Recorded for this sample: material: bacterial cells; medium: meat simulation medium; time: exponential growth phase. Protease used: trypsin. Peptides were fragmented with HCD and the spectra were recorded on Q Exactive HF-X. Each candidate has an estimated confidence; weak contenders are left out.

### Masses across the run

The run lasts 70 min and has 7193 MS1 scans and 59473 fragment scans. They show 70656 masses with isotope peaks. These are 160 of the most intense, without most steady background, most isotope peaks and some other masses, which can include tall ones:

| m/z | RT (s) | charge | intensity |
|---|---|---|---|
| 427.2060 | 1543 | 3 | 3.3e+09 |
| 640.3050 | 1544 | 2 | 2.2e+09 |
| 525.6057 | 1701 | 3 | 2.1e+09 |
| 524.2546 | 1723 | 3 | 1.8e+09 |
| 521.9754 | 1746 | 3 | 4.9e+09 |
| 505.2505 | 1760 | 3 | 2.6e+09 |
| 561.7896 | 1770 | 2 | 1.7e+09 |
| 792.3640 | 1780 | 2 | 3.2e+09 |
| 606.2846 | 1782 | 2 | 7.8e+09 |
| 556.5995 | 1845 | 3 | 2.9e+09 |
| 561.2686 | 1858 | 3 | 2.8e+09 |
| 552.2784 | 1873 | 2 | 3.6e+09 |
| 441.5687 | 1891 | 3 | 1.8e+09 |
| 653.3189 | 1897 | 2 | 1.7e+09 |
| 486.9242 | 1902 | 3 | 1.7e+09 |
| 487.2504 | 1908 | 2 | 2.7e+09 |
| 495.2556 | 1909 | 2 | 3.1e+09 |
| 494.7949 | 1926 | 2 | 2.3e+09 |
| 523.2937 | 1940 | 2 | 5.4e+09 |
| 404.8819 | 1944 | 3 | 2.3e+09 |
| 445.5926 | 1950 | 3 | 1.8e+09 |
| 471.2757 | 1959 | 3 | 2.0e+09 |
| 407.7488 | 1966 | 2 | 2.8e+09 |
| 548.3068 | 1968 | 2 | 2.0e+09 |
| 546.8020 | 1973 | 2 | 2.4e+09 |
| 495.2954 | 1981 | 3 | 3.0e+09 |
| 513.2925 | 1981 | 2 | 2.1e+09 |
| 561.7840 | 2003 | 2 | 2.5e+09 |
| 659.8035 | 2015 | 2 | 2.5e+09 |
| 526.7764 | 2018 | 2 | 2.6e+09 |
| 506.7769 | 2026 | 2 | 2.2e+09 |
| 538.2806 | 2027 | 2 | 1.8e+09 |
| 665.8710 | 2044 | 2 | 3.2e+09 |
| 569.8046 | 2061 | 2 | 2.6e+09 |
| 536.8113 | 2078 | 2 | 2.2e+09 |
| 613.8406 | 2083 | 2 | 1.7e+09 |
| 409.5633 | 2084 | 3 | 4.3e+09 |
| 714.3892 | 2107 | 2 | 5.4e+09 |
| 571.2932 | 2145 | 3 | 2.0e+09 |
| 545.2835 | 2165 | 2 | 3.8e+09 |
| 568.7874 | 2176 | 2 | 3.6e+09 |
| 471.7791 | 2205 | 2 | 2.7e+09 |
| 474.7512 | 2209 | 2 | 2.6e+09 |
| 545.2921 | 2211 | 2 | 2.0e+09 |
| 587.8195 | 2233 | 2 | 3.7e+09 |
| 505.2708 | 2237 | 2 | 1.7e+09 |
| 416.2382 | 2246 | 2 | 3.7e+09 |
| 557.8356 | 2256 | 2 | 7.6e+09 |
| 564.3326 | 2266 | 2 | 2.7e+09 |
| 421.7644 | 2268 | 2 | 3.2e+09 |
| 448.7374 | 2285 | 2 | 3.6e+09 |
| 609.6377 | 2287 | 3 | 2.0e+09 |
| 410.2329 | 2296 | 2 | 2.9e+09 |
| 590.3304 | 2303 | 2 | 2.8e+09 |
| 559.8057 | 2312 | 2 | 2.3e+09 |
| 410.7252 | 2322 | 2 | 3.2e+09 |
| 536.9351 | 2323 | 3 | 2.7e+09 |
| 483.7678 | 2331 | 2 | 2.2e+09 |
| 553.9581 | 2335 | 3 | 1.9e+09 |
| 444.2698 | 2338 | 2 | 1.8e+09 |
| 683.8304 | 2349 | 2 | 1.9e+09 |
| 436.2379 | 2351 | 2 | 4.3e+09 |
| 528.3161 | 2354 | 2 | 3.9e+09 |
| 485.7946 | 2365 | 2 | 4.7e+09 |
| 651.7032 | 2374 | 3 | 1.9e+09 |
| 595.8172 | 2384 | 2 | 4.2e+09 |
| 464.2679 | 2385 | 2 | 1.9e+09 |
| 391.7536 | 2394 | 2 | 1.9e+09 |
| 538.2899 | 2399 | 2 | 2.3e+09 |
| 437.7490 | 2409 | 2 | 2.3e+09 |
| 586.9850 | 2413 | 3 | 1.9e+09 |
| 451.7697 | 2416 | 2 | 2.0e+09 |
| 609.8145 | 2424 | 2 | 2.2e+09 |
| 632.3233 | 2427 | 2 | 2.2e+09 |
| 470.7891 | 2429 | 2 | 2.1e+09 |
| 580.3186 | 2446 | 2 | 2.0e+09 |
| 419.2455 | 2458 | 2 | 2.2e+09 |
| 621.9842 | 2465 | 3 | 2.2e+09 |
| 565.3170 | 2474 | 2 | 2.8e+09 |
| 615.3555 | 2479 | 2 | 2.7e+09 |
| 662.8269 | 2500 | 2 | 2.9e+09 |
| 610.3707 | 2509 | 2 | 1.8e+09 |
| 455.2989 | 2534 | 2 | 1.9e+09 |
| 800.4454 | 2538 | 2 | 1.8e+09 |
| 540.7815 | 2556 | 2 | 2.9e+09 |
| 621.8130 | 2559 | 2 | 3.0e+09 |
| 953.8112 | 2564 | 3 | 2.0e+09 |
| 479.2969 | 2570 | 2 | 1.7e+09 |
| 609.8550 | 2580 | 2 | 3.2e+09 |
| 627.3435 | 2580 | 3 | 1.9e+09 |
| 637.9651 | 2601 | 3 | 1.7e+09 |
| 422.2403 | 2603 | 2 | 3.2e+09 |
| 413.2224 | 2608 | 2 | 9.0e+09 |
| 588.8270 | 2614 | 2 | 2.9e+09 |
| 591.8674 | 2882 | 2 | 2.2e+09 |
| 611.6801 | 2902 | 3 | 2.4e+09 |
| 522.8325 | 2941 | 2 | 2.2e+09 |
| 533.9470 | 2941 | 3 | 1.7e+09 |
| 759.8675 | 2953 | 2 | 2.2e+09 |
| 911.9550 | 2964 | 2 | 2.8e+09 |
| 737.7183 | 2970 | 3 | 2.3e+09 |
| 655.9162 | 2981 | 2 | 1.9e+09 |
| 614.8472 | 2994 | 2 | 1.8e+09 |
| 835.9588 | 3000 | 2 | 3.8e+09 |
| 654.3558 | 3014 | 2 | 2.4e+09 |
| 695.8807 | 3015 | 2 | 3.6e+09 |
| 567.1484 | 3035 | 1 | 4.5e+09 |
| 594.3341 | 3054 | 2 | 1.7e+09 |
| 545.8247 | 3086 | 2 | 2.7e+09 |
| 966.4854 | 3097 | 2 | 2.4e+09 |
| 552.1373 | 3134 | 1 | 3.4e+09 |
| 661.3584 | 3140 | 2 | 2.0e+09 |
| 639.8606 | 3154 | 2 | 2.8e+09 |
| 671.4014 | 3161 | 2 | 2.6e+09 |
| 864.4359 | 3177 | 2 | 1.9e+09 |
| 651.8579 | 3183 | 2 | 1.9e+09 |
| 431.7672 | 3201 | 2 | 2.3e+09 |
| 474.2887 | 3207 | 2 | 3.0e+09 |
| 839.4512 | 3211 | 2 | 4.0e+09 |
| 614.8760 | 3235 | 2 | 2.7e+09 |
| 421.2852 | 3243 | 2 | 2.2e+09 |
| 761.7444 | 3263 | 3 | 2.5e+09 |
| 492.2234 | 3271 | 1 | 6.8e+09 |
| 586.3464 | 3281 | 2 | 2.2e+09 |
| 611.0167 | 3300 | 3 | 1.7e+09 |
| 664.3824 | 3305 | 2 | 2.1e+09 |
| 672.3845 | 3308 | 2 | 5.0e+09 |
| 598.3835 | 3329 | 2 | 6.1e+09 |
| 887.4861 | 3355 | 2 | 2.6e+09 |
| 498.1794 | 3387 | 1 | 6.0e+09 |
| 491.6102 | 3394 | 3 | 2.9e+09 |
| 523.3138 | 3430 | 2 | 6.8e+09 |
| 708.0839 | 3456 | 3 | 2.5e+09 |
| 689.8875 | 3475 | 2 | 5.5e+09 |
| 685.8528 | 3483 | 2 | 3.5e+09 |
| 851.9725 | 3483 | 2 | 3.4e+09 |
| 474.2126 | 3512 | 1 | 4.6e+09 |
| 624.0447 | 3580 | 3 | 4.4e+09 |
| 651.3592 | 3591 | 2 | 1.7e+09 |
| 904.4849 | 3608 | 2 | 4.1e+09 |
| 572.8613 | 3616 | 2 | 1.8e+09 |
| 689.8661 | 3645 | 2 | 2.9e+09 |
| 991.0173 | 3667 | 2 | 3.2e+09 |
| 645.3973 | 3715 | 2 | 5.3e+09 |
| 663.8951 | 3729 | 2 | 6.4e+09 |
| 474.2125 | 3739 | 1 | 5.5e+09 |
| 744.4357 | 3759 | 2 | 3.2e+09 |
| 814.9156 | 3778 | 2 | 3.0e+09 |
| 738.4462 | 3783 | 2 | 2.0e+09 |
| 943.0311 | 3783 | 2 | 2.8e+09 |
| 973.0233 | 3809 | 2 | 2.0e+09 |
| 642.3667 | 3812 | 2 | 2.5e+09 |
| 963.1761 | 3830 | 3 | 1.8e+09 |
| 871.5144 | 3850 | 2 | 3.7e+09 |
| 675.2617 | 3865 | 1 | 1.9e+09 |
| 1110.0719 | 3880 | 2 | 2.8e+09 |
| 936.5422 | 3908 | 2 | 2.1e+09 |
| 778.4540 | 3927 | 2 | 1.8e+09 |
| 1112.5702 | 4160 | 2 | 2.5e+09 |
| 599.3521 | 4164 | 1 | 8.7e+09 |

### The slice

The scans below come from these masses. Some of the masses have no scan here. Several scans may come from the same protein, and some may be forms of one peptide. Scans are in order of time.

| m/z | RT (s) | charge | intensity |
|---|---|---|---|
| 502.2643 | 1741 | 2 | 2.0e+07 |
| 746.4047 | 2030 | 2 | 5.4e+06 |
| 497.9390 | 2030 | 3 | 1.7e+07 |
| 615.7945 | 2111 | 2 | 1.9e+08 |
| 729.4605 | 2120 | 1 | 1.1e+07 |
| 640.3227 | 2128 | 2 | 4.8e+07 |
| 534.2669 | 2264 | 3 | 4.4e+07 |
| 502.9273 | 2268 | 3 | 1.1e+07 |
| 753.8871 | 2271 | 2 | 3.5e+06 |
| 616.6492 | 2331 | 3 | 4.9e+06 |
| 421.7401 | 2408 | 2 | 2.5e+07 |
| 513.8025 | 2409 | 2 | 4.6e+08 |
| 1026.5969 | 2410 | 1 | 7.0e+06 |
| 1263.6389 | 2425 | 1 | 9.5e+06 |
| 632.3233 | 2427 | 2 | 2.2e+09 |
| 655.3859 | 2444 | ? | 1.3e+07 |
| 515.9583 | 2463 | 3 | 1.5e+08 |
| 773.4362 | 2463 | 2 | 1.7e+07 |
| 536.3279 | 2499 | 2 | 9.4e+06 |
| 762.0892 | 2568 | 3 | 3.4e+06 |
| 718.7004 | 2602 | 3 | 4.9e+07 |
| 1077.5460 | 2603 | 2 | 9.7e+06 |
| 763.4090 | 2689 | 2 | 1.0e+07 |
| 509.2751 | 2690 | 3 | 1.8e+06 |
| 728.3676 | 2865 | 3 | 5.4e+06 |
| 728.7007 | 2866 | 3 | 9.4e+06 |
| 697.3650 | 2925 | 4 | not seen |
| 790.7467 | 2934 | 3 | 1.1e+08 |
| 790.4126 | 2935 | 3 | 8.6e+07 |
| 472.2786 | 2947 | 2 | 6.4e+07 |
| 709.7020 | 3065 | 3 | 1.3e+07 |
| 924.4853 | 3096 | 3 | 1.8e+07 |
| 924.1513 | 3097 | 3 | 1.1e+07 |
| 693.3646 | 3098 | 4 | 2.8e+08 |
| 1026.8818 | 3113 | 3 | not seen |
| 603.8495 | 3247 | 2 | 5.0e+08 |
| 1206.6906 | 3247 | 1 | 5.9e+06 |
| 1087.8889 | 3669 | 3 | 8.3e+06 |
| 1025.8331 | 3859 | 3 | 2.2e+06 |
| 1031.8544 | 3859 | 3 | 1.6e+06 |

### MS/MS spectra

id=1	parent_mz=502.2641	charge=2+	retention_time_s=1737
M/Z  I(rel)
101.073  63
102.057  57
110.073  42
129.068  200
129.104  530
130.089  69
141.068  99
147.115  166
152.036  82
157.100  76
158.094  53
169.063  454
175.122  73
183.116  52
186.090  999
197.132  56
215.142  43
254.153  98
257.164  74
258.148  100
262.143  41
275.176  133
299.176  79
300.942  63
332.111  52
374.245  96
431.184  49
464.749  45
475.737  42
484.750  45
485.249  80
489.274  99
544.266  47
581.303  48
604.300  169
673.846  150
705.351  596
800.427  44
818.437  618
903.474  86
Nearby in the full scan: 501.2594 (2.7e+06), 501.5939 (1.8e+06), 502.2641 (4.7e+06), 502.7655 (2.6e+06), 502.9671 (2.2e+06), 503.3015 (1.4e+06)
Likeliest peptide: GQLTDDVQK - 99%
Source protein: BMP family ABC transporter substrate-binding protein (CKN69_12515, A0A2R8A1H4)
Explained peaks:
ion	m/z
y1	147.12
y2	275.18
y3	374.25
y4	489.27
y5	604.30
y6	705.35
y7	818.44
b2	186.09
b3	299.18
y1-18	129.10
y1-17	130.09
y2-18	257.16
y2-17	258.15
y7-18	800.43
y8-18^2	464.75
b2-17	169.06
a2	158.09
internal LT-18	197.13
internal LT	215.14
internal TDD	332.11
internal TDDV	431.18
Imm-Q	101.07

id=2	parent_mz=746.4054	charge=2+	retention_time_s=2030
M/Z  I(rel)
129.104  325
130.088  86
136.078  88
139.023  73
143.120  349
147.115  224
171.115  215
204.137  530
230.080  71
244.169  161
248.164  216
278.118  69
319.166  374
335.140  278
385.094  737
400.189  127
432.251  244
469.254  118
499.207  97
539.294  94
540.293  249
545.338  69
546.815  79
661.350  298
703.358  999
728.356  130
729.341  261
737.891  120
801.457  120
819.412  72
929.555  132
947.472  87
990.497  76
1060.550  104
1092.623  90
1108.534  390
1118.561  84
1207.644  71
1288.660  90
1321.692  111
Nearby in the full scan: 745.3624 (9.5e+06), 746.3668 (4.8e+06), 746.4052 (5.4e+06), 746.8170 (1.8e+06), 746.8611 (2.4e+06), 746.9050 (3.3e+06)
Likeliest peptide: AVNDYKQQIIDGK - 99%
Source protein: BMP family ABC transporter substrate-binding protein (CKN69_12515, A0A2R8A1H4)
Explained peaks:
ion	m/z
y1	147.12
y2	204.14
y3	319.17
y4	432.25
y5	545.34
y7	801.46
y8	929.56
y9	1092.62
y9^2	546.82
y10	1207.64
y11	1321.69
y11^2	661.35
b2	171.12
b4	400.19
b7	819.41
b8	947.47
b9	1060.55
b11	1288.66
y1-18	129.10
y1-17	130.09
a2	143.12
p-17^2	737.89
internal ND	230.08
Imm-Y	136.08

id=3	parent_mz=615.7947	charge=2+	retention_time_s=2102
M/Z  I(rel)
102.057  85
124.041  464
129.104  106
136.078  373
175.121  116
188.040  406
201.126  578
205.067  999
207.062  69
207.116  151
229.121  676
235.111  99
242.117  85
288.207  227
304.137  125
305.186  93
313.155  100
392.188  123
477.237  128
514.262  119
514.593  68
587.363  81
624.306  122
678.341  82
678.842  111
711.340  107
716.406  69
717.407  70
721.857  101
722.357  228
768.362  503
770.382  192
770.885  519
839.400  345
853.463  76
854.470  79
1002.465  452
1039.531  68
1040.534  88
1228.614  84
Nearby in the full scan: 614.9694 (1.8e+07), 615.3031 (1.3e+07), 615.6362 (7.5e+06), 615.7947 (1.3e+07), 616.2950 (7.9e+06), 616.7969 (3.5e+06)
Likeliest peptide: VEYAGSFGDSAK - 99%
Source protein: BMP family ABC transporter substrate-binding protein (CKN69_12515, A0A2R8A1H4)
Explained peaks:
ion	m/z
y3	305.19
y5	477.24
y6	624.31
y7	711.34
y8	768.36
y9	839.40
y10	1002.47
b2	229.12
b3	392.19
y1-18	129.10
a2	201.13
internal YA-28	207.12
internal YA	235.11
Imm-E	102.06
Imm-Y	136.08
Probable second peptide in the scan: GM(+15.99)VPSGASTGEHEAVELR (3+), giving y1 175.12, b2 205.07, y2 288.21, b3 304.14, y5 587.36, y6 716.41, y7 853.46, y9 1039.53

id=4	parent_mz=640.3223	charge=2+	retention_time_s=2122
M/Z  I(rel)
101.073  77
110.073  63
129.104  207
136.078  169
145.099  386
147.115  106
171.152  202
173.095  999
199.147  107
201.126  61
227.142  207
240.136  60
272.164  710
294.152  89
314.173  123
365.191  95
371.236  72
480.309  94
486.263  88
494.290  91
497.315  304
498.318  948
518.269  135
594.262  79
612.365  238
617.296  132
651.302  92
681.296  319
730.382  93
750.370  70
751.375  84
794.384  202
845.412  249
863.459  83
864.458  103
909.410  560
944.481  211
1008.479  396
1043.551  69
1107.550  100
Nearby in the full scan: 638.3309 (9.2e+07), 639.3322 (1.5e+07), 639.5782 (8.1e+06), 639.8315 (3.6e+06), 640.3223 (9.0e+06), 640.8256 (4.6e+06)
Likeliest peptide: TAVVDISNDAM(+15.99)K - 99%
Source protein: BMP family ABC transporter substrate-binding protein (CKN69_12515, A0A2R8A1H4)
Explained peaks:
ion	m/z
y1	147.12
y2	294.15
y3	365.19
y5	594.26
y6	681.30
y7	794.38
y8	909.41
y9	1008.48
y10	1107.55
b2	173.10
b3	272.16
b4	371.24
b5	486.26
y1-18	129.10
y6-64	617.30
y7-64	730.38
y8-64	845.41
y9-64	944.48
y10-64	1043.55
a2	145.10
internal VV-28	171.15
internal VV	199.15
internal IS	201.13
internal VVD	314.17

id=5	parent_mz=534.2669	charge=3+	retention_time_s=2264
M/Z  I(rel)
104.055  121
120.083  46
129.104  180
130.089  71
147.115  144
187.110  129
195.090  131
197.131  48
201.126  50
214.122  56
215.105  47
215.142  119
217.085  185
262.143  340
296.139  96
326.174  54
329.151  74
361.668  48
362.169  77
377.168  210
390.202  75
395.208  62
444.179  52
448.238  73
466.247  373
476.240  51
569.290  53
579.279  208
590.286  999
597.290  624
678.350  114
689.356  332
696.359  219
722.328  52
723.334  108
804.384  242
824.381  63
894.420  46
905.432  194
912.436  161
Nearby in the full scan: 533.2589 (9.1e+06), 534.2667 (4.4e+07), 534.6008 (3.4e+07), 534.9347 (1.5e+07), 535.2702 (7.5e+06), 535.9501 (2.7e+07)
Likeliest peptide: GHTVAMVTDVGGVDDK - 99%
Source protein: BMP family ABC transporter substrate-binding protein (CKN69_12515, A0A2R8A1H4)
Explained peaks:
ion	m/z
y1	147.12
y2	262.14
y3	377.17
y4	476.24
y6	590.29
y7	689.36
y8	804.38
y9	905.43
b2	195.09
b3	296.14
b4	395.21
b5	466.25
b6	597.29
b7	696.36
b9	912.44
y1-18	129.10
y1-17	130.09
b5-18	448.24
b6-18	579.28
b7-18	678.35
b8-18^2	390.20
b9-18	894.42
a6	569.29
internal DV-28	187.11
internal TV	201.13
internal VGG	214.12
internal DV	215.11
internal TD	217.09
internal DVGG	329.15
Imm-M	104.06

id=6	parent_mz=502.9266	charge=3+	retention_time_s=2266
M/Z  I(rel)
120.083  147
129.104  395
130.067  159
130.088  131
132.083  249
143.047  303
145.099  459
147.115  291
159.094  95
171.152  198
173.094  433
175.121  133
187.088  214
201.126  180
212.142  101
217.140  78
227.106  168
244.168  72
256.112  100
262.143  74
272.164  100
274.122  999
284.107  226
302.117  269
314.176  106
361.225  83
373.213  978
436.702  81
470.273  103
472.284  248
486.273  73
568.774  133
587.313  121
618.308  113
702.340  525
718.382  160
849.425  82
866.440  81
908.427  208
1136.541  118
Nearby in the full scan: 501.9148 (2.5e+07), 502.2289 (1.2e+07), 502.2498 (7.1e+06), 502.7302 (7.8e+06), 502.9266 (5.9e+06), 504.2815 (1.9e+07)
Compared with scan 4, this peptide measures about 227.13 Da heavier. Shared peaks include that scan's b2, b3 and y1. Shifted by that mass: scan 4's y6 to 908.43 (y8 here), y8 to 1136.54 (y10 here).
Likeliest peptide: TAVVDISNDAMKDK - 90%
Source protein: BMP family ABC transporter substrate-binding protein (CKN69_12515, A0A2R8A1H4)
Explained peaks:
ion	m/z
y1	147.12
y2	262.14
y8	908.43
y10	1136.54
y10^2	568.77
y11^2	618.31
b2	173.09
b3	272.16
y1-18	129.10
y1-17	130.09
y3-17	373.21
a2	145.10
a3	244.17
internal VVD	314.18

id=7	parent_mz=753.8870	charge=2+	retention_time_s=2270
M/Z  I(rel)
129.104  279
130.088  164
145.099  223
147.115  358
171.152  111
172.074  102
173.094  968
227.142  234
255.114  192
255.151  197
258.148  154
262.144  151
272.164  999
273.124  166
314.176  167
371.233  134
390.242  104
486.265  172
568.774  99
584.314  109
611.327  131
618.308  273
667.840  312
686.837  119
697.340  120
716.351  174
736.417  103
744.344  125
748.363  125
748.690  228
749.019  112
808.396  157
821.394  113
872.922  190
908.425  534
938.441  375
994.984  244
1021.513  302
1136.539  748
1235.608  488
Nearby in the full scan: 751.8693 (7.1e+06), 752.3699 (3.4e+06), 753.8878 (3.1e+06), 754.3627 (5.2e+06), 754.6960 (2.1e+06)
Same neutral mass as scan 6, at another charge and at about the same time. Shared peaks include scan 6's b2, b3, y1, y2, y8, y10, y10^2 and y11^2.
Likeliest peptide: TAVVDISNDAMKDK - 99%
Source protein: BMP family ABC transporter substrate-binding protein (CKN69_12515, A0A2R8A1H4)
Explained peaks:
ion	m/z
y1	147.12
y2	262.14
y3	390.24
y7	821.39
y8	908.43
y9	1021.51
y10	1136.54
y10^2	568.77
y11	1235.61
y11^2	618.31
y12^2	667.84
b2	173.09
b3	272.16
b4	371.23
b5	486.27
y1-18	129.10
y1-17	130.09
a2	145.10
internal VVD	314.18

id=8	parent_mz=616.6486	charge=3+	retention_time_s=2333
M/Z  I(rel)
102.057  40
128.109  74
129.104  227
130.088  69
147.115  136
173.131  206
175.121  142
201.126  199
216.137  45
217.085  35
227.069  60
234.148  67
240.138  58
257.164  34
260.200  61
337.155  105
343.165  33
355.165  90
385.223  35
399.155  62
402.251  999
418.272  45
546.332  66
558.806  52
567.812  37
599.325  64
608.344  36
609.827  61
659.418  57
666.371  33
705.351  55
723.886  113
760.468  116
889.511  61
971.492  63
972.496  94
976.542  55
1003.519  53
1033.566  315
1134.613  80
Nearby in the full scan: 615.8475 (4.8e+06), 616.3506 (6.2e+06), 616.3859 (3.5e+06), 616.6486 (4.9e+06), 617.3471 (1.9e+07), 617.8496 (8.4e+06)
Likeliest peptide: EDGVDLSKGQLTDDVQK with an M+1 precursor - 90%
Source protein: BMP family ABC transporter substrate-binding protein (CKN69_12515, A0A2R8A1H4)
Explained peaks:
ion	m/z
y1	147.12
y6	705.35
y9	1003.52
y11^2	609.83
y12^2	666.37
y13^2	723.89
y1-18	129.10
y1-17	130.09
y2-18	257.16
b2-18	227.07
a1	102.06
a2	217.09

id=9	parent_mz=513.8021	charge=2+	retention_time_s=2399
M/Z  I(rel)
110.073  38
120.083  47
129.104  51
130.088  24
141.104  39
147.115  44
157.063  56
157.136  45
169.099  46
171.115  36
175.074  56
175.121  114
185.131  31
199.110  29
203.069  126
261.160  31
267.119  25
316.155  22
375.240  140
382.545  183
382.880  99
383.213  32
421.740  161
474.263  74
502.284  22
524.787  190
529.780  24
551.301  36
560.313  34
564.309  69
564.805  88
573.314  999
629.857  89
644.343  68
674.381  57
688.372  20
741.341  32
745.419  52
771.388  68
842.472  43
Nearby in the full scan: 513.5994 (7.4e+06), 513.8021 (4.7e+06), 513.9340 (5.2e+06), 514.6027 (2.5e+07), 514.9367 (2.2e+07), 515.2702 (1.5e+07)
Likeliest peptide: IAPALEDVAK - 90%
Source protein: BMP family ABC transporter substrate-binding protein (CKN69_12515, A0A2R8A1H4)
Explained peaks:
ion	m/z
y1	147.12
y6	674.38
y7	745.42
y8	842.47
y8^2	421.74
b2	185.13
y1-18	129.10
y1-17	130.09
a2	157.14

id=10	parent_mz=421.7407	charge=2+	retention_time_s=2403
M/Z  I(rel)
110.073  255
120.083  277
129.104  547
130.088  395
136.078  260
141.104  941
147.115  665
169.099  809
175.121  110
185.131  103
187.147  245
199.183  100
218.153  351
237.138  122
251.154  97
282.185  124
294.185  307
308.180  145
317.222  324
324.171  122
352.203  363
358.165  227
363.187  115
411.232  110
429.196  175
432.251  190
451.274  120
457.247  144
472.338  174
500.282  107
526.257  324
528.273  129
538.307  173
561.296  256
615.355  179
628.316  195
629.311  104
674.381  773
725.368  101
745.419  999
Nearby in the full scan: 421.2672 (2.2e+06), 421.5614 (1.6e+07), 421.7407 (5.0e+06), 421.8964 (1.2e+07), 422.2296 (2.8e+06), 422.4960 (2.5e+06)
Compared with scan 9, this peptide measures about 184.12 Da lighter. The two peak together, so the shorter may have broken off the longer in the ion source. The peaks in common include scan 9's y1, y6 and y7.
Likeliest peptide: PALEDVAK - 99%
Source protein: BMP family ABC transporter substrate-binding protein (CKN69_12515, A0A2R8A1H4)
Explained peaks:
ion	m/z
y1	147.12
y2	218.15
y3	317.22
y4	432.25
y5	561.30
y6	674.38
y7	745.42
b2	169.10
b3	282.19
b4	411.23
b5	526.26
y1-18	129.10
y1-17	130.09
a2	141.10
internal AL	185.13
internal LED	358.17

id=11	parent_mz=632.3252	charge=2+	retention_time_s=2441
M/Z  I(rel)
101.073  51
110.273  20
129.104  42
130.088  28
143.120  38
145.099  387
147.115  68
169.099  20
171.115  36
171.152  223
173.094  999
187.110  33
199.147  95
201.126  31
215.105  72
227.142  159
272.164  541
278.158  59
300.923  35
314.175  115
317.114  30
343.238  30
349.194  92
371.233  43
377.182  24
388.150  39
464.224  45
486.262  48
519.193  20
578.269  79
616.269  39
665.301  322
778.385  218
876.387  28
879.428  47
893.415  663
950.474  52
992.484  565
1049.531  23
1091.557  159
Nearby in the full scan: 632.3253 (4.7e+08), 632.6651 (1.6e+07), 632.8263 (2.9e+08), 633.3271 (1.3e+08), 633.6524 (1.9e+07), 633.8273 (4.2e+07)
Compared with scan 4, the neutral mass is about 15.99 Da lighter. Shared peaks include that scan's b2, b3, b4, b5 and y1. Moved by the same mass: that scan's y2 to 278.16, y3 to 349.19, y5 to 578.27, y6 to 665.30, y7 to 778.39.
Likeliest peptide: TAVVDISNDAMK - 99%
Source protein: BMP family ABC transporter substrate-binding protein (CKN69_12515, A0A2R8A1H4)
Explained peaks:
ion	m/z
y1	147.12
y2	278.16
y3	349.19
y4	464.22
y5	578.27
y6	665.30
y7	778.39
y8	893.42
y9	992.48
y10	1091.56
b2	173.09
b3	272.16
b4	371.23
b5	486.26
y1-18	129.10
y1-17	130.09
y8-17	876.39
a2	145.10
a4	343.24
internal AV-28	143.12
internal AV	171.12
internal VV-28	171.15
internal VD-28	187.11
internal VV	199.15
internal IS	201.13
internal VD	215.11
internal VVD	314.18
internal SND	317.11
internal SNDA	388.15

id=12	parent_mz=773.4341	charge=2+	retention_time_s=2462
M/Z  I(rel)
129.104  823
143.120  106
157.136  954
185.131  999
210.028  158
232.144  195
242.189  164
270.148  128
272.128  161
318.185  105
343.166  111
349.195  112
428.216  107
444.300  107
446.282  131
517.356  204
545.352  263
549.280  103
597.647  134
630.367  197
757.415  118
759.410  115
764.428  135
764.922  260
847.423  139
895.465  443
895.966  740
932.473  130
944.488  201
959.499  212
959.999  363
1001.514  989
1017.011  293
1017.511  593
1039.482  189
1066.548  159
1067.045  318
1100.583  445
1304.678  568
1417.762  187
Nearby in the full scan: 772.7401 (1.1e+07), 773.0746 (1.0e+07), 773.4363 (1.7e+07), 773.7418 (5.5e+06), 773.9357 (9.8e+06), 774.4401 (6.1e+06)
Likeliest peptide: KLGFVGGQEGEVIGR - 99%
Source protein: BMP family ABC transporter substrate-binding protein (CKN69_12515, A0A2R8A1H4)
Explained peaks:
ion	m/z
y2	232.14
y4	444.30
y6	630.37
y7	759.41
y9	944.49
y10	1001.51
y11	1100.58
y13	1304.68
y14	1417.76
b2	242.19
b4	446.28
b5	545.35
a5	517.36
p-18^2	764.43
p-17^2	764.92
internal LGF	318.19

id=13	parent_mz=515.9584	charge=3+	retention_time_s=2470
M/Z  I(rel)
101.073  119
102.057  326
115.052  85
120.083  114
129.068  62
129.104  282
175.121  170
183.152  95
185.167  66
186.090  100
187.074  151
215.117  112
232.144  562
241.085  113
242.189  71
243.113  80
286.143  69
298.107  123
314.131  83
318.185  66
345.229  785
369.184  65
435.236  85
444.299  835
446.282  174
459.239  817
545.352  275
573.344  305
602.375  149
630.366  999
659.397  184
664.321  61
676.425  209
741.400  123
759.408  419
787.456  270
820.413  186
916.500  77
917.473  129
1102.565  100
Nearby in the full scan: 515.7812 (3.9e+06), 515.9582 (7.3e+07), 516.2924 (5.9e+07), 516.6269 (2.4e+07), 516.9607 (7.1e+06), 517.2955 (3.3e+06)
Same neutral mass as scan 12, in a different charge state and at about the same time. Shared peaks include scan 12's b2, b4, b5, y2, y4, y6 and y7.
Likeliest peptide: KLGFVGGQEGEVIGR - 99%
Source protein: BMP family ABC transporter substrate-binding protein (CKN69_12515, A0A2R8A1H4)
Explained peaks:
ion	m/z
y1	175.12
y2	232.14
y3	345.23
y4	444.30
y5	573.34
y6	630.37
y7	759.41
b2	242.19
b4	446.28
b5	545.35
b6	602.38
b7	659.40
b8	787.46
b9	916.50
b11	1102.57
y2-17	215.12
y7-18	741.40
y8-18^2	435.24
internal GG	115.05
internal GQ	186.09
internal EG	187.07
internal GGQ	243.11
internal GEV	286.14
internal LGF	318.19
Imm-Q	101.07
Imm-E	102.06
Imm-F	120.08

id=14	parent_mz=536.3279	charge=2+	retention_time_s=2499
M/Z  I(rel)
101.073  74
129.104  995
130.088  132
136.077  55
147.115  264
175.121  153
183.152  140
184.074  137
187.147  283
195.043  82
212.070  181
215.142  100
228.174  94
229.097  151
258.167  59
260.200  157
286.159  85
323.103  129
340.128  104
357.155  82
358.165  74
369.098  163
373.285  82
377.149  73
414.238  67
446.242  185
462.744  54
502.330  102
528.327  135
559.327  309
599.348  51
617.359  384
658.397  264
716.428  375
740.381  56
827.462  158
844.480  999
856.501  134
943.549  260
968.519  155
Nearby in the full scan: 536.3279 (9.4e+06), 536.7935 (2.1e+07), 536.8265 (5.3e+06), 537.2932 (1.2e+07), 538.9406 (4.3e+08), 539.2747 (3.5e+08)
Likeliest peptide: KVWVIGVDR - 99%
Source protein: BMP family ABC transporter substrate-binding protein (CKN69_12515, A0A2R8A1H4)
Explained peaks:
ion	m/z
y1	175.12
y4	446.24
y5	559.33
y6	658.40
y7	844.48
y8	943.55
b2	228.17
Probable second peptide in the scan: NNQVDELLK (2+), giving y1 147.12, b2 229.10, y2 260.20, b3 357.16, y3 373.29, y4 502.33, y5 617.36, y6 716.43

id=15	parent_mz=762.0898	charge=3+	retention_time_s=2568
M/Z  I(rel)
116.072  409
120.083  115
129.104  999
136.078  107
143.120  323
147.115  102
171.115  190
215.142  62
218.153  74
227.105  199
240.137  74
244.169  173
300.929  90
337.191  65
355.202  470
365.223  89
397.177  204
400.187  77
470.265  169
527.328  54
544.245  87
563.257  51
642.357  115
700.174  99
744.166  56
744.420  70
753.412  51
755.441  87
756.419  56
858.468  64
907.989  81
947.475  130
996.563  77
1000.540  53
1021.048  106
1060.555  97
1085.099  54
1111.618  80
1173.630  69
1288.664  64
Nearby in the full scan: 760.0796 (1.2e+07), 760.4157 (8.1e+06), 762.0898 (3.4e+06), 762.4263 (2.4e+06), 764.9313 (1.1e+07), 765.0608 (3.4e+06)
Relative to scan 2, this peptide measures about 792.45 Da heavier. Shared peaks include that scan's b2, b4, b8, b9 and b11. Shifted by that mass: that scan's y3 to 1111.62 (y10 here).
Likeliest peptide: AVNDYKQQIIDGKIEVPEKP - 99%
Source protein: BMP family ABC transporter substrate-binding protein (CKN69_12515, A0A2R8A1H4)
Explained peaks:
ion	m/z
y1	116.07
y2	244.17
y4	470.27
y9	996.56
y10	1111.62
y17^2	1000.54
b2	171.12
b4	400.19
b5	563.26
b8	947.48
b9	1060.56
b10	1173.63
b11	1288.66
b15^2	858.47
b16^2	907.99
b18^2	1021.05
b19^2	1085.10
y3-18	355.20
a2	143.12
p-17^3	756.42
internal PE	227.11
Imm-Y	136.08

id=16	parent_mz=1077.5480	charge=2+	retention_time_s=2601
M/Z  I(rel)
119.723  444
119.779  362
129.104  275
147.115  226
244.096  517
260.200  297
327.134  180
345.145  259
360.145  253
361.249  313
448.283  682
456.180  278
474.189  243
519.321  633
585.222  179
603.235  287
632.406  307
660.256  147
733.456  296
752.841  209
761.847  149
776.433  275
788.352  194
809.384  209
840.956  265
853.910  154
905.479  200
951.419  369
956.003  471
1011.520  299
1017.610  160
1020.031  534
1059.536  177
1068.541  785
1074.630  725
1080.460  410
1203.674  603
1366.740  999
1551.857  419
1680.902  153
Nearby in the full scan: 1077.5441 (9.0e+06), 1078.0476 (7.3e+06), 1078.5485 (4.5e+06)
Likeliest peptide: DQTEEGKYEGGNLTLASTLK - 99%
Source protein: BMP family ABC transporter substrate-binding protein (CKN69_12515, A0A2R8A1H4)
Explained peaks:
ion	m/z
y1	147.12
y2	260.20
y3	361.25
y4	448.28
y5	519.32
y6	632.41
y7	733.46
y10	1017.61
y11	1074.63
y12	1203.67
y13	1366.74
y15	1551.86
y15^2	776.43
y16	1680.90
y16^2	840.96
y17^2	905.48
y18^2	956.00
y19^2	1020.03
b2	244.10
b3	345.15
b4	474.19
b5	603.24
b6	660.26
b7	788.35
b8	951.42
b9	1080.46
b14^2	761.85
b16^2	853.91
y1-18	129.10
y19-17^2	1011.52
b3-18	327.13
b4-18	456.18
b5-18	585.22
b14-18^2	752.84
b15-18^2	809.38
p-18^2	1068.54
internal TEE	360.15

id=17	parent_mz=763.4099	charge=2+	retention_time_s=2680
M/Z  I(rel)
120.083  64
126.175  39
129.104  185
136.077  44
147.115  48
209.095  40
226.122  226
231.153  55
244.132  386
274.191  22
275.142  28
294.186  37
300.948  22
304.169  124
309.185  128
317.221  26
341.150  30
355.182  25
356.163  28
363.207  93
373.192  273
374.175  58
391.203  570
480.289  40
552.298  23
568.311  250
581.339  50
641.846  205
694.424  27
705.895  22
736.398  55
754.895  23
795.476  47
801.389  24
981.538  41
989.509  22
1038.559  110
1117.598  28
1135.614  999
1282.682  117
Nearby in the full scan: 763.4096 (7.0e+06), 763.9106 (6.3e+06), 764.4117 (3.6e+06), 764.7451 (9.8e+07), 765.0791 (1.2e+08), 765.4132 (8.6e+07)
Likeliest peptide: DKFPGGETLTYGLK - 99%
Source protein: BMP family ABC transporter substrate-binding protein (CKN69_12515, A0A2R8A1H4)
Explained peaks:
ion	m/z
y1	147.12
y3	317.22
y4	480.29
y5	581.34
y6	694.42
y7	795.48
y9	981.54
y10	1038.56
y11	1135.61
y11^2	568.31
y12	1282.68
y12^2	641.85
y13^2	705.90
b2	244.13
b3	391.20
y1-18	129.10
y11-18	1117.60
b2-18	226.12
b3-18	373.19
b3-17	374.18
a3	363.21
p-17^2	754.90
internal PGGE	341.15
Imm-F	120.08
Imm-Y	136.08

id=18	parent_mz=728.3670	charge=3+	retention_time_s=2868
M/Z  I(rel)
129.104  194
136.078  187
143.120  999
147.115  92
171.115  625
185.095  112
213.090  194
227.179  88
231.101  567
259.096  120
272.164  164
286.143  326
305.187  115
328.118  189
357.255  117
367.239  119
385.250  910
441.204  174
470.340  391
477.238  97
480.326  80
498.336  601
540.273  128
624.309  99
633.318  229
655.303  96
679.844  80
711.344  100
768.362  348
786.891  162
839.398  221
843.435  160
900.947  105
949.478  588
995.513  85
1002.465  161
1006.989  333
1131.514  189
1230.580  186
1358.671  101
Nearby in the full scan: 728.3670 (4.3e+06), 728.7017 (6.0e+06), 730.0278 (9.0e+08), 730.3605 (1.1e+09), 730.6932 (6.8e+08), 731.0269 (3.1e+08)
Relative to scan 3, this peptide measures about 952.50 Da heavier. Recurring here: scan 3's y3, y5, y6, y7, y8, y9 and y10.
Likeliest peptide: AVDPDIDVKVEYAGSFGDSAK - 99%
Source protein: BMP family ABC transporter substrate-binding protein (CKN69_12515, A0A2R8A1H4)
Explained peaks:
ion	m/z
y1	147.12
y3	305.19
y5	477.24
y6	624.31
y7	711.34
y8	768.36
y9	839.40
y10	1002.47
y11	1131.51
y12	1230.58
y13	1358.67
y13^2	679.84
y15^2	786.89
y16^2	843.44
y17^2	900.95
y18^2	949.48
y18^3	633.32
y19^2	1006.99
b2	171.12
b3	286.14
y1-18	129.10
a2	143.12
internal DP-28	185.10
internal DP	213.09
internal DPD	328.12
internal DPDI	441.20
internal PDIDV	540.27
Imm-Y	136.08

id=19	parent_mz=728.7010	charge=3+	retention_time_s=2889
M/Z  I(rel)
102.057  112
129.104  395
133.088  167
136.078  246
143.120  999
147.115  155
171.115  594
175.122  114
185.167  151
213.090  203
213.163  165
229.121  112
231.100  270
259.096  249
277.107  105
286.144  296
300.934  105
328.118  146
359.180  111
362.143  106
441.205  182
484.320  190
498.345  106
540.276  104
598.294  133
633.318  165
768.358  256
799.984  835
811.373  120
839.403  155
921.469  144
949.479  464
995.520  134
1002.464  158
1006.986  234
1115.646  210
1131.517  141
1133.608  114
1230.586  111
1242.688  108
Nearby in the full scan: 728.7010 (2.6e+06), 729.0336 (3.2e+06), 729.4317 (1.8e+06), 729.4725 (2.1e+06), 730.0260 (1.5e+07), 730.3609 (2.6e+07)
Likeliest peptide: AVDPDIDVKVEYAGSFGDSAK with an M+1 precursor - 90%
Source protein: BMP family ABC transporter substrate-binding protein (CKN69_12515, A0A2R8A1H4)
Explained peaks:
ion	m/z
y1	147.12
y8	768.36
y9	839.40
y10	1002.46
y11	1131.52
y12	1230.59
y18^2	949.48
y18^3	633.32
y19^2	1006.99
b2	171.12
b3	286.14
y1-18	129.10
a2	143.12
internal DP	213.09
internal DI	229.12
internal DPD	328.12
internal DPDI	441.21
internal PDIDV	540.28
Imm-E	102.06
Imm-Y	136.08

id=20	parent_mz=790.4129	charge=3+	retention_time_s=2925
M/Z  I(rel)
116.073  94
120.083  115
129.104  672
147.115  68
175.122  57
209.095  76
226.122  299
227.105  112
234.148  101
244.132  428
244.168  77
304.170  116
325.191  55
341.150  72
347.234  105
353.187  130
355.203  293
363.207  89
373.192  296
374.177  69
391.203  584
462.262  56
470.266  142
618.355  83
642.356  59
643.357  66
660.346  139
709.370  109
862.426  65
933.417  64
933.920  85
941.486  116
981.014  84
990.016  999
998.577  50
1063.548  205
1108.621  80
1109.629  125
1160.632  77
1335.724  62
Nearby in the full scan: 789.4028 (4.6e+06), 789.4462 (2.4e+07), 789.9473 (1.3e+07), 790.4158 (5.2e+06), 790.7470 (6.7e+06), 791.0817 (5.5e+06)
Relative to scan 17, this peptide measures about 843.41 Da heavier. Recurring here: scan 17's b2, b3 and y1. Shifted by that mass, divided by the ion's charge: scan 17's y3 to 1160.63 (y11 here), y11^2 to 990.02 (y19^2 here), y12^2 to 1063.55 (y20^2 here).
Likeliest peptide: DKFPGGETLTYGLKEDGVDLSK - 90%
Source protein: BMP family ABC transporter substrate-binding protein (CKN69_12515, A0A2R8A1H4)
Explained peaks:
ion	m/z
y1	147.12
y2	234.15
y3	347.23
y4	462.26
y6	618.36
y8	862.43
y11	1160.63
y18^2	941.49
y19^2	990.02
y19^3	660.35
y20^2	1063.55
y20^3	709.37
b2	244.13
b3	391.20
y1-18	129.10
y19-18^2	981.01
b2-18	226.12
b2-17	227.11
b3-18	373.19
b3-17	374.18
a3	363.21
internal PGGE	341.15
Imm-F	120.08

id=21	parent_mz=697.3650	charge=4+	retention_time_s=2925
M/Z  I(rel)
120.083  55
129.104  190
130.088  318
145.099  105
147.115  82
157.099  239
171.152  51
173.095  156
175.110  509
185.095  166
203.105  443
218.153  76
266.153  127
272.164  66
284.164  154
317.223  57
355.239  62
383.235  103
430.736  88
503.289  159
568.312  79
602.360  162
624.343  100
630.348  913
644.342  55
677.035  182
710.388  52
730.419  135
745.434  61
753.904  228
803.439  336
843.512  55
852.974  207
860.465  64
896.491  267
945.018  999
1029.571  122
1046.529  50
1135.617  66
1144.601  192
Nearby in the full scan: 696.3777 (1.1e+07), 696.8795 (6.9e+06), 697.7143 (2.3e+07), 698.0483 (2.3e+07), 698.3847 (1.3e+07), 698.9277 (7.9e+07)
Relative to scan 4, this peptide measures about 1506.80 Da heavier. Recurring here: that scan's b2, b3 and y1.
Likeliest peptide: TAVVDISNDAM(+15.99)KDKFPGGETLTYGLK - 60%; alternatively something else - 40%
Source protein: BMP family ABC transporter substrate-binding protein (CKN69_12515, A0A2R8A1H4), if the peptide is right
Explained peaks:
ion	m/z
y1	147.12
y3	317.22
y11	1135.62
y11^2	568.31
b2	173.10
b3	272.16
y1-18	129.10
y1-17	130.09
a2	145.10
Imm-F	120.08

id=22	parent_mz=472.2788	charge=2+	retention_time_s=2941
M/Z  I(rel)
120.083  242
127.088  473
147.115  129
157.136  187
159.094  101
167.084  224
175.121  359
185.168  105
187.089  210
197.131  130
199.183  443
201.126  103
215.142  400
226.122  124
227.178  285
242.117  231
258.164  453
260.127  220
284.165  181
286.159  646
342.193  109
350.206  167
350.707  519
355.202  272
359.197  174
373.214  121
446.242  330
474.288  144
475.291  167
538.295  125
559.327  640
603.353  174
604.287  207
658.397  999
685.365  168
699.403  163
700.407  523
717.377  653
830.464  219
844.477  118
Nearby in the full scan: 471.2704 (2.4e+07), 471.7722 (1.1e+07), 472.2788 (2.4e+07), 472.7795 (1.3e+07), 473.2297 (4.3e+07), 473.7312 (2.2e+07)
Against scan 14, this peptide measures about 128.10 Da lighter. Shared peaks include that scan's y1, y4, y5, y6 and y7.
Likeliest peptide: VWVIGVDR - 99%
Source protein: BMP family ABC transporter substrate-binding protein (CKN69_12515, A0A2R8A1H4)
Explained peaks:
ion	m/z
y1	175.12
y4	446.24
y5	559.33
y6	658.40
y7	844.48
b2	286.16
a2	258.16
Imm-W	159.09

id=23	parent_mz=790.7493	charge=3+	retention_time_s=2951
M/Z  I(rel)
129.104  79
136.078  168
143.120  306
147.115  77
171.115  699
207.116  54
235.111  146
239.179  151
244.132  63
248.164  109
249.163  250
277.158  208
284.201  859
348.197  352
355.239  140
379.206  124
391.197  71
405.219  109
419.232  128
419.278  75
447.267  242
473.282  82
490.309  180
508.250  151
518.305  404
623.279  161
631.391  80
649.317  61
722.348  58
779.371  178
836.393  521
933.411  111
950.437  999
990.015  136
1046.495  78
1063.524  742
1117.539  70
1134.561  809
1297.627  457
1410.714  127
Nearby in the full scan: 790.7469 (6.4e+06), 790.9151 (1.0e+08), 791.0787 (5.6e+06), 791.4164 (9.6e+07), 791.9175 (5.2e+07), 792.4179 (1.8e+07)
Likeliest peptide: no confident match

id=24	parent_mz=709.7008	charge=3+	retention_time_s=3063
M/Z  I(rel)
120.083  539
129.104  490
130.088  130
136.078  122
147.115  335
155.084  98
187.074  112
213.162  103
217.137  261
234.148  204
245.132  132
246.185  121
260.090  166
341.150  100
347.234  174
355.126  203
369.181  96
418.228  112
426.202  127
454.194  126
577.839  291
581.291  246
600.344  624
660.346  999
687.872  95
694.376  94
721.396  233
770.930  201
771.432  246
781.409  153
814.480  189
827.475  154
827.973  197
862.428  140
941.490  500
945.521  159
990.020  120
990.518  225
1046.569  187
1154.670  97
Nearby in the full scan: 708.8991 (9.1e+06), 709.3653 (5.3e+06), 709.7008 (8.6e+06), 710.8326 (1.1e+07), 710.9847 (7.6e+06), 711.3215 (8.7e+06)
Likeliest peptide: FPGGETLTYGLKEDGVDLSK with an M+1 precursor - 90%
Source protein: BMP family ABC transporter substrate-binding protein (CKN69_12515, A0A2R8A1H4)
Explained peaks:
ion	m/z
y1	147.12
y2	234.15
y3	347.23
y8	862.43
y9	990.52
y18^2	941.49
y19^2	990.02
y19^3	660.35
b2	245.13
y1-18	129.10
y1-17	130.09
y6-18	600.34
a2	217.14
internal PGGE	341.15
Imm-F	120.08
Imm-Y	136.08

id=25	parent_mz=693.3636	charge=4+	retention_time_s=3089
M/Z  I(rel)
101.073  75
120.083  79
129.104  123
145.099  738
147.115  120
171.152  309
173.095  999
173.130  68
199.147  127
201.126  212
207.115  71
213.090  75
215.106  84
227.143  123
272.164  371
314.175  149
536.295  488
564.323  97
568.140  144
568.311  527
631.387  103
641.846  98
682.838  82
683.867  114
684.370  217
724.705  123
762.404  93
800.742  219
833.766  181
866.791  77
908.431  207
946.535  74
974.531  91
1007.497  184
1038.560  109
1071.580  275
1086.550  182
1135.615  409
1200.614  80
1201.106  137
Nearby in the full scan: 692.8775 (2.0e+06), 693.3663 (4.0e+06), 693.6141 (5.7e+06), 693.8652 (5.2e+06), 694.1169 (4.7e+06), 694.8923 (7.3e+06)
Relative to scan 17, the neutral mass is about 1244.62 Da heavier. Shared peaks include scan 17's y1, y10, y11, y11^2 and y12^2.
Likeliest peptide: TAVVDISNDAMKDKFPGGETLTYGLK - 90%
Source protein: BMP family ABC transporter substrate-binding protein (CKN69_12515, A0A2R8A1H4)
Explained peaks:
ion	m/z
y1	147.12
y10	1038.56
y11	1135.62
y11^2	568.31
y12^2	641.85
y20^2	1086.55
y20^3	724.71
y21^3	762.40
y22^2	1200.61
y22^3	800.74
y23^3	833.77
y24^3	866.79
b2	173.10
b3	272.16
y1-18	129.10
a2	145.10
internal VV-28	171.15
internal IS-28	173.13
internal VV	199.15
internal IS	201.13
internal VD	215.11
internal VVD	314.18
Imm-F	120.08
y22^2 isotope	1201.11

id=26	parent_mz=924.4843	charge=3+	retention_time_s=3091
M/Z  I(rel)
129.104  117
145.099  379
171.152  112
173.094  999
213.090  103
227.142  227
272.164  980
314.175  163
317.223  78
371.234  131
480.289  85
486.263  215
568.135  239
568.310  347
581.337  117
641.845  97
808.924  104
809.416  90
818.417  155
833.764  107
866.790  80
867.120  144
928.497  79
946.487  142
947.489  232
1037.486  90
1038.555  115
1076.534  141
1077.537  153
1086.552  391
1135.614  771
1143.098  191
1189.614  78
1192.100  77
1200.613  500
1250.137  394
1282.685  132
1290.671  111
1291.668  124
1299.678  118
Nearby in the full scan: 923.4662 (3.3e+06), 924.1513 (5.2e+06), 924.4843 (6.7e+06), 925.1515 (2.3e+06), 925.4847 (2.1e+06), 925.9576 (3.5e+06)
Likeliest peptide: TAVVDISNDAMKDKFPGGETLTYGLK with an M+1 precursor - 90%
Source protein: BMP family ABC transporter substrate-binding protein (CKN69_12515, A0A2R8A1H4)
Explained peaks:
ion	m/z
y3	317.22
y4	480.29
y5	581.34
y10	1038.56
y11	1135.61
y11^2	568.31
y12	1282.69
y12^2	641.85
y17^2	928.50
y20^2	1086.55
y21^2	1143.10
y22^2	1200.61
y23^2	1250.14
y23^3	833.76
y24^2	1299.68
y24^3	866.79
b2	173.09
b3	272.16
b4	371.23
b5	486.26
b15^2	818.42
y1-18	129.10
y20-18^2	1077.54
y22-17^2	1192.10
y24-18^2	1290.67
b15-18^2	809.42
a2	145.10
internal VVD	314.18
y24^3 isotope	867.12

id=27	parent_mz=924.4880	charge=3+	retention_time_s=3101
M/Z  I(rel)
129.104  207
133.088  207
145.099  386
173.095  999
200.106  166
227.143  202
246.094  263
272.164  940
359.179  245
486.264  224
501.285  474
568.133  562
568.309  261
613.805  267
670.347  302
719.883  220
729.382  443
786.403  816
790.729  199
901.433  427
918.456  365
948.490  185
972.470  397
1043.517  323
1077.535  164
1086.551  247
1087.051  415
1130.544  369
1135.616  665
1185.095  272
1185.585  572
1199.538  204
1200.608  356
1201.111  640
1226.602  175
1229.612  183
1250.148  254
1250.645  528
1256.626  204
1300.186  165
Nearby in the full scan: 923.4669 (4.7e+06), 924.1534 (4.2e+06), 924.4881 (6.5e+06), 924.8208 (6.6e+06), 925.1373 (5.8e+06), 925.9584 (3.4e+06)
Likeliest peptide: TAVVDISNDAMKDKFPGGETLTYGLK with an M+1 precursor - 55%; alternatively something else - 45%
Source protein: BMP family ABC transporter substrate-binding protein (CKN69_12515, A0A2R8A1H4), if the peptide is right
Explained peaks:
ion	m/z
y11	1135.62
y11^2	568.31
y20^2	1086.55
y22^2	1200.61
y23^2	1250.15
b2	173.10
b3	272.16
b5	486.26
y1-18	129.10
b21-17^2	1087.05
a2	145.10
internal FPGG	359.18
y22^2 isotope	1201.11
y23^2 isotope	1250.65

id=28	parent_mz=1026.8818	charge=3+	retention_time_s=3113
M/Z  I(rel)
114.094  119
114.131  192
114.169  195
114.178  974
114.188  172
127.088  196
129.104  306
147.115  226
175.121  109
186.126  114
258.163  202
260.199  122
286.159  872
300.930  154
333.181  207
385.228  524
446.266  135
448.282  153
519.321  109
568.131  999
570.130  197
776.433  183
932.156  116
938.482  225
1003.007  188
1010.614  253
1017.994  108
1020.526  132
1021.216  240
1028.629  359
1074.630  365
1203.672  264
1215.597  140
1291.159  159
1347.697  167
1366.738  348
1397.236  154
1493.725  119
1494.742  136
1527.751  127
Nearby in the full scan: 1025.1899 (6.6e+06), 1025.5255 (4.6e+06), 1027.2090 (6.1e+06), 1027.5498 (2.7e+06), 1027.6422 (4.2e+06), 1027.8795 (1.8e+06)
Compared with scan 16, the neutral mass is about 924.54 Da heavier. Shared peaks include scan 16's y1, y2, y4, y5, y11, y12, y13 and y15^2.
Likeliest peptide: VWVIGVDRDQTEEGKYEGGNLTLASTLK - 90%
Source protein: BMP family ABC transporter substrate-binding protein (CKN69_12515, A0A2R8A1H4)
Explained peaks:
ion	m/z
y1	147.12
y2	260.20
y4	448.28
y5	519.32
y11	1074.63
y12	1203.67
y13	1366.74
y15^2	776.43
y24^2	1291.16
y25^2	1347.70
y26^2	1397.24
b2	286.16
b3	385.23
b16^2	938.48
b17^2	1003.01
y1-18	129.10
b22-17^2	1215.60
a2	258.16
internal GK	186.13

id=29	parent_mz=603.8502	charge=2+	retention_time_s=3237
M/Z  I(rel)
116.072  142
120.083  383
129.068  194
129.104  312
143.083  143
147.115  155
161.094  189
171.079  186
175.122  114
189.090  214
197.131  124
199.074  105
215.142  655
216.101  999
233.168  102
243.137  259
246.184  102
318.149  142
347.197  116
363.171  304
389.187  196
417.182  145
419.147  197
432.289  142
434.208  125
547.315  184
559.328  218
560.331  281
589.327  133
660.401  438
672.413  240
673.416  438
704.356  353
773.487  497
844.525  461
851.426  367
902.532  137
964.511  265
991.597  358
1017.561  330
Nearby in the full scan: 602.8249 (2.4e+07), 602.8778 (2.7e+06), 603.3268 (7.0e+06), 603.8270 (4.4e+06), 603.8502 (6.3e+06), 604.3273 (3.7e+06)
Likeliest peptide: TNFAIIDSVVK - 99%
Source protein: BMP family ABC transporter substrate-binding protein (CKN69_12515, A0A2R8A1H4)
Explained peaks:
ion	m/z
y1	147.12
y2	246.18
y4	432.29
y5	547.32
y6	660.40
y7	773.49
y8	844.53
y9	991.60
b2	216.10
b3	363.17
b4	434.21
y1-18	129.10
b2-17	199.07
b4-17	417.18
Imm-F	120.08

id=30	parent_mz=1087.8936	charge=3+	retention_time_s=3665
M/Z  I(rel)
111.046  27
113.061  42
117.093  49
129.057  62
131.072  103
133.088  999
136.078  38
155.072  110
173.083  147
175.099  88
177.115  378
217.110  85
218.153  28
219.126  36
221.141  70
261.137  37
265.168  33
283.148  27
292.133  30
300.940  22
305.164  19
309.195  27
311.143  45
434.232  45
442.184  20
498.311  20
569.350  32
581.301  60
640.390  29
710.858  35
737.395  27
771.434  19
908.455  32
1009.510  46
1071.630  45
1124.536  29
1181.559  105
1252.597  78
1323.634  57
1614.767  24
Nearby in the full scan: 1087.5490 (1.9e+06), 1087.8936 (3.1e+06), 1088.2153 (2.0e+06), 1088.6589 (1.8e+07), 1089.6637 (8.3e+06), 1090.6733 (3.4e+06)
Likeliest peptide: GKQLAAAMYNSGIDIIYQAAGDTGNGVFSEAK with an M+1 precursor - 90%
Source protein: BMP family ABC transporter substrate-binding protein (CKN69_12515, A0A2R8A1H4)
Explained peaks:
ion	m/z
y2	218.15
y4	434.23
y5	581.30
y7	737.40
y9	908.46
y10	1009.51
y11	1124.54
y12	1181.56
y13	1252.60
y14	1323.63
y16	1614.77
b5	498.31
b6	569.35
b7	640.39
b8	771.43
b14^2	710.86
Imm-Y	136.08

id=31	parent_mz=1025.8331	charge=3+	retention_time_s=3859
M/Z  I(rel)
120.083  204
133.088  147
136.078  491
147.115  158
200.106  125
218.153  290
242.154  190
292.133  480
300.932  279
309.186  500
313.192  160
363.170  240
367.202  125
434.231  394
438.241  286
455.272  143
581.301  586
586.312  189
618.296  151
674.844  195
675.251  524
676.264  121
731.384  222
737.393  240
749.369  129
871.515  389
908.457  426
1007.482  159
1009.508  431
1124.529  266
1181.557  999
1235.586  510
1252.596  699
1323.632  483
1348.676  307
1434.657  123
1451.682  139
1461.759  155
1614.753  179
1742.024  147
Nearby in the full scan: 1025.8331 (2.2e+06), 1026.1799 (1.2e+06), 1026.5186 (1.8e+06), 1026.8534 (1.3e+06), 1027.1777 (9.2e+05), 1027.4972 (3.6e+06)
Likeliest peptide: QLAAAMYNSGIDIIYQAAGDTGNGVFSEAK - 90%
Source protein: BMP family ABC transporter substrate-binding protein (CKN69_12515, A0A2R8A1H4)
Explained peaks:
ion	m/z
y1	147.12
y2	218.15
y4	434.23
y5	581.30
y7	737.39
y9	908.46
y10	1009.51
y11	1124.53
y12	1181.56
y13	1252.60
y14	1323.63
y15	1451.68
y16	1614.75
b2	242.15
b3	313.19
b5	455.27
b6	586.31
b7	749.37
b10	1007.48
b12	1235.59
b13	1348.68
b14	1461.76
y13-17^2	618.30
y15-17	1434.66
b4-17	367.20
b5-17	438.24
internal QA	200.11
internal YQ	292.13
internal YQA	363.17
Imm-F	120.08
Imm-Y	136.08

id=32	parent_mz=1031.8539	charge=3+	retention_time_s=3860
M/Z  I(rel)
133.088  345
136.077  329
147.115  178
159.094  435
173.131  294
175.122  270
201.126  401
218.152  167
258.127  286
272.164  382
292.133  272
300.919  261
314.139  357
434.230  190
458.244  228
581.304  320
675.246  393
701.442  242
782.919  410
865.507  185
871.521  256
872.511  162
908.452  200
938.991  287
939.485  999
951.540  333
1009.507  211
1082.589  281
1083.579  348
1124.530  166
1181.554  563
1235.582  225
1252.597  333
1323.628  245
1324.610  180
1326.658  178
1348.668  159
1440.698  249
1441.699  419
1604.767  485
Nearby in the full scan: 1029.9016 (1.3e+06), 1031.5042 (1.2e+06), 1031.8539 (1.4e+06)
Likeliest peptide: QLAAAM(+15.99)YNSGIDIIYQAAGDTGNGVFSEAK with an M+2 precursor - 80%; alternatively QLAAAM(+15.99)YN(+0.98)SGIDIIYQAAGDTGNGVFSEAK with an M+1 precursor - 5%
A deamidated peptide is hard to tell from a heavier isotope of the unmodified one.
Source protein: BMP family ABC transporter substrate-binding protein (CKN69_12515, A0A2R8A1H4)
Explained peaks for the leading candidate:
ion	m/z
y1	147.12
y2	218.15
y4	434.23
y5	581.30
y9	908.45
y10	1009.51
y11	1124.53
y12	1181.55
y13	1252.60
y14	1323.63
y2-17	201.13
y13-17	1235.58
Imm-Y	136.08

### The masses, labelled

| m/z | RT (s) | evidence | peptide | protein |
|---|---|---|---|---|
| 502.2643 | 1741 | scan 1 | GQLTDDVQK | BMP family ABC transporter substrate-binding protein (A0A2R8A1H4) |
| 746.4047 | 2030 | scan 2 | AVNDYKQQIIDGK | BMP family ABC transporter substrate-binding protein (A0A2R8A1H4) |
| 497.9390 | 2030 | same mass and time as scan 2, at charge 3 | AVNDYKQQIIDGK | BMP family ABC transporter substrate-binding protein (A0A2R8A1H4) |
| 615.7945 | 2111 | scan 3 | VEYAGSFGDSAK | BMP family ABC transporter substrate-binding protein (A0A2R8A1H4) |
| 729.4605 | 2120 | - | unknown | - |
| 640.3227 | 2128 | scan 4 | TAVVDISNDAM(+15.99)K | BMP family ABC transporter substrate-binding protein (A0A2R8A1H4) |
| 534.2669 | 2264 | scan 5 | GHTVAMVTDVGGVDDK | BMP family ABC transporter substrate-binding protein (A0A2R8A1H4) |
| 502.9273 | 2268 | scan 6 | TAVVDISNDAMKDK | BMP family ABC transporter substrate-binding protein (A0A2R8A1H4) |
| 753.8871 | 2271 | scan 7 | TAVVDISNDAMKDK | BMP family ABC transporter substrate-binding protein (A0A2R8A1H4) |
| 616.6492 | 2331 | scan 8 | EDGVDLSKGQLTDDVQK with an M+1 precursor | BMP family ABC transporter substrate-binding protein (A0A2R8A1H4) |
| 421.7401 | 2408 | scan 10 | PALEDVAK | BMP family ABC transporter substrate-binding protein (A0A2R8A1H4) |
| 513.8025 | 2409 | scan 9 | IAPALEDVAK | BMP family ABC transporter substrate-binding protein (A0A2R8A1H4) |
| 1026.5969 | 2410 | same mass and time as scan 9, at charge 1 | IAPALEDVAK | BMP family ABC transporter substrate-binding protein (A0A2R8A1H4) |
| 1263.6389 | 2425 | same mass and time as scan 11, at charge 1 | TAVVDISNDAMK | BMP family ABC transporter substrate-binding protein (A0A2R8A1H4) |
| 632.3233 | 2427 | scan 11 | TAVVDISNDAMK | BMP family ABC transporter substrate-binding protein (A0A2R8A1H4) |
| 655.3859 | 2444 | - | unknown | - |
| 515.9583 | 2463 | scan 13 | KLGFVGGQEGEVIGR | BMP family ABC transporter substrate-binding protein (A0A2R8A1H4) |
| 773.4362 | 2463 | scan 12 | KLGFVGGQEGEVIGR | BMP family ABC transporter substrate-binding protein (A0A2R8A1H4) |
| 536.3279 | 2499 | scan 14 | KVWVIGVDR | BMP family ABC transporter substrate-binding protein (A0A2R8A1H4) |
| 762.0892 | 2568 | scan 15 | AVNDYKQQIIDGKIEVPEKP | BMP family ABC transporter substrate-binding protein (A0A2R8A1H4) |
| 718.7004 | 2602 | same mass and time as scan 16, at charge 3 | DQTEEGKYEGGNLTLASTLK | BMP family ABC transporter substrate-binding protein (A0A2R8A1H4) |
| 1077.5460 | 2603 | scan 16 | DQTEEGKYEGGNLTLASTLK | BMP family ABC transporter substrate-binding protein (A0A2R8A1H4) |
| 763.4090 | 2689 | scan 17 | DKFPGGETLTYGLK | BMP family ABC transporter substrate-binding protein (A0A2R8A1H4) |
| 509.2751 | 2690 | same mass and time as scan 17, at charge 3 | DKFPGGETLTYGLK | BMP family ABC transporter substrate-binding protein (A0A2R8A1H4) |
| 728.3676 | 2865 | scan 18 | AVDPDIDVKVEYAGSFGDSAK | BMP family ABC transporter substrate-binding protein (A0A2R8A1H4) |
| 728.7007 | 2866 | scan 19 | AVDPDIDVKVEYAGSFGDSAK with an M+1 precursor | BMP family ABC transporter substrate-binding protein (A0A2R8A1H4) |
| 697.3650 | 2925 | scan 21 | TAVVDISNDAM(+15.99)KDKFPGGETLTYGLK (uncertain) | BMP family ABC transporter substrate-binding protein (A0A2R8A1H4), if the peptide is right |
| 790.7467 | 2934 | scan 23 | unknown | - |
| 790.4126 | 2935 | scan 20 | DKFPGGETLTYGLKEDGVDLSK | BMP family ABC transporter substrate-binding protein (A0A2R8A1H4) |
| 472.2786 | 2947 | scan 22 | VWVIGVDR | BMP family ABC transporter substrate-binding protein (A0A2R8A1H4) |
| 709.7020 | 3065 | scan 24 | FPGGETLTYGLKEDGVDLSK with an M+1 precursor | BMP family ABC transporter substrate-binding protein (A0A2R8A1H4) |
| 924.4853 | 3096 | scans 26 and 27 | TAVVDISNDAMKDKFPGGETLTYGLK with an M+1 precursor | BMP family ABC transporter substrate-binding protein (A0A2R8A1H4) |
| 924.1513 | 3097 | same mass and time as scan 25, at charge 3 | TAVVDISNDAMKDKFPGGETLTYGLK | BMP family ABC transporter substrate-binding protein (A0A2R8A1H4) |
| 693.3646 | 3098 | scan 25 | TAVVDISNDAMKDKFPGGETLTYGLK | BMP family ABC transporter substrate-binding protein (A0A2R8A1H4) |
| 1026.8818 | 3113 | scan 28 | VWVIGVDRDQTEEGKYEGGNLTLASTLK | BMP family ABC transporter substrate-binding protein (A0A2R8A1H4) |
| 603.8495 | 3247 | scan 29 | TNFAIIDSVVK | BMP family ABC transporter substrate-binding protein (A0A2R8A1H4) |
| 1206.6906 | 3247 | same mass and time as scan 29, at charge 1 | TNFAIIDSVVK | BMP family ABC transporter substrate-binding protein (A0A2R8A1H4) |
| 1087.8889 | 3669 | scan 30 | GKQLAAAMYNSGIDIIYQAAGDTGNGVFSEAK with an M+1 precursor | BMP family ABC transporter substrate-binding protein (A0A2R8A1H4) |
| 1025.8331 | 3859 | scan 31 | QLAAAMYNSGIDIIYQAAGDTGNGVFSEAK | BMP family ABC transporter substrate-binding protein (A0A2R8A1H4) |
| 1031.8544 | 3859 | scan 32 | QLAAAM(+15.99)YNSGIDIIYQAAGDTGNGVFSEAK with an M+2 precursor (uncertain) | BMP family ABC transporter substrate-binding protein (A0A2R8A1H4) |

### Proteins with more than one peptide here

- Scans 1, 2, 3, 4, 5, 6, 7, 8, 9, 10, 11, 12, 13, 14, 15, 16, 17, 18, 19, 20, 22, 24, 25, 26, 28, 29, 30, 31 and 32: 23 peptides of BMP family ABC transporter substrate-binding protein (CKN69_12515, A0A2R8A1H4). These scans cover residues 38-53, 112-121, 126-136, 166-180, 191-243, 253-281 and 285-347 of its 347 residues. Scans 21 and 27 may belong here too.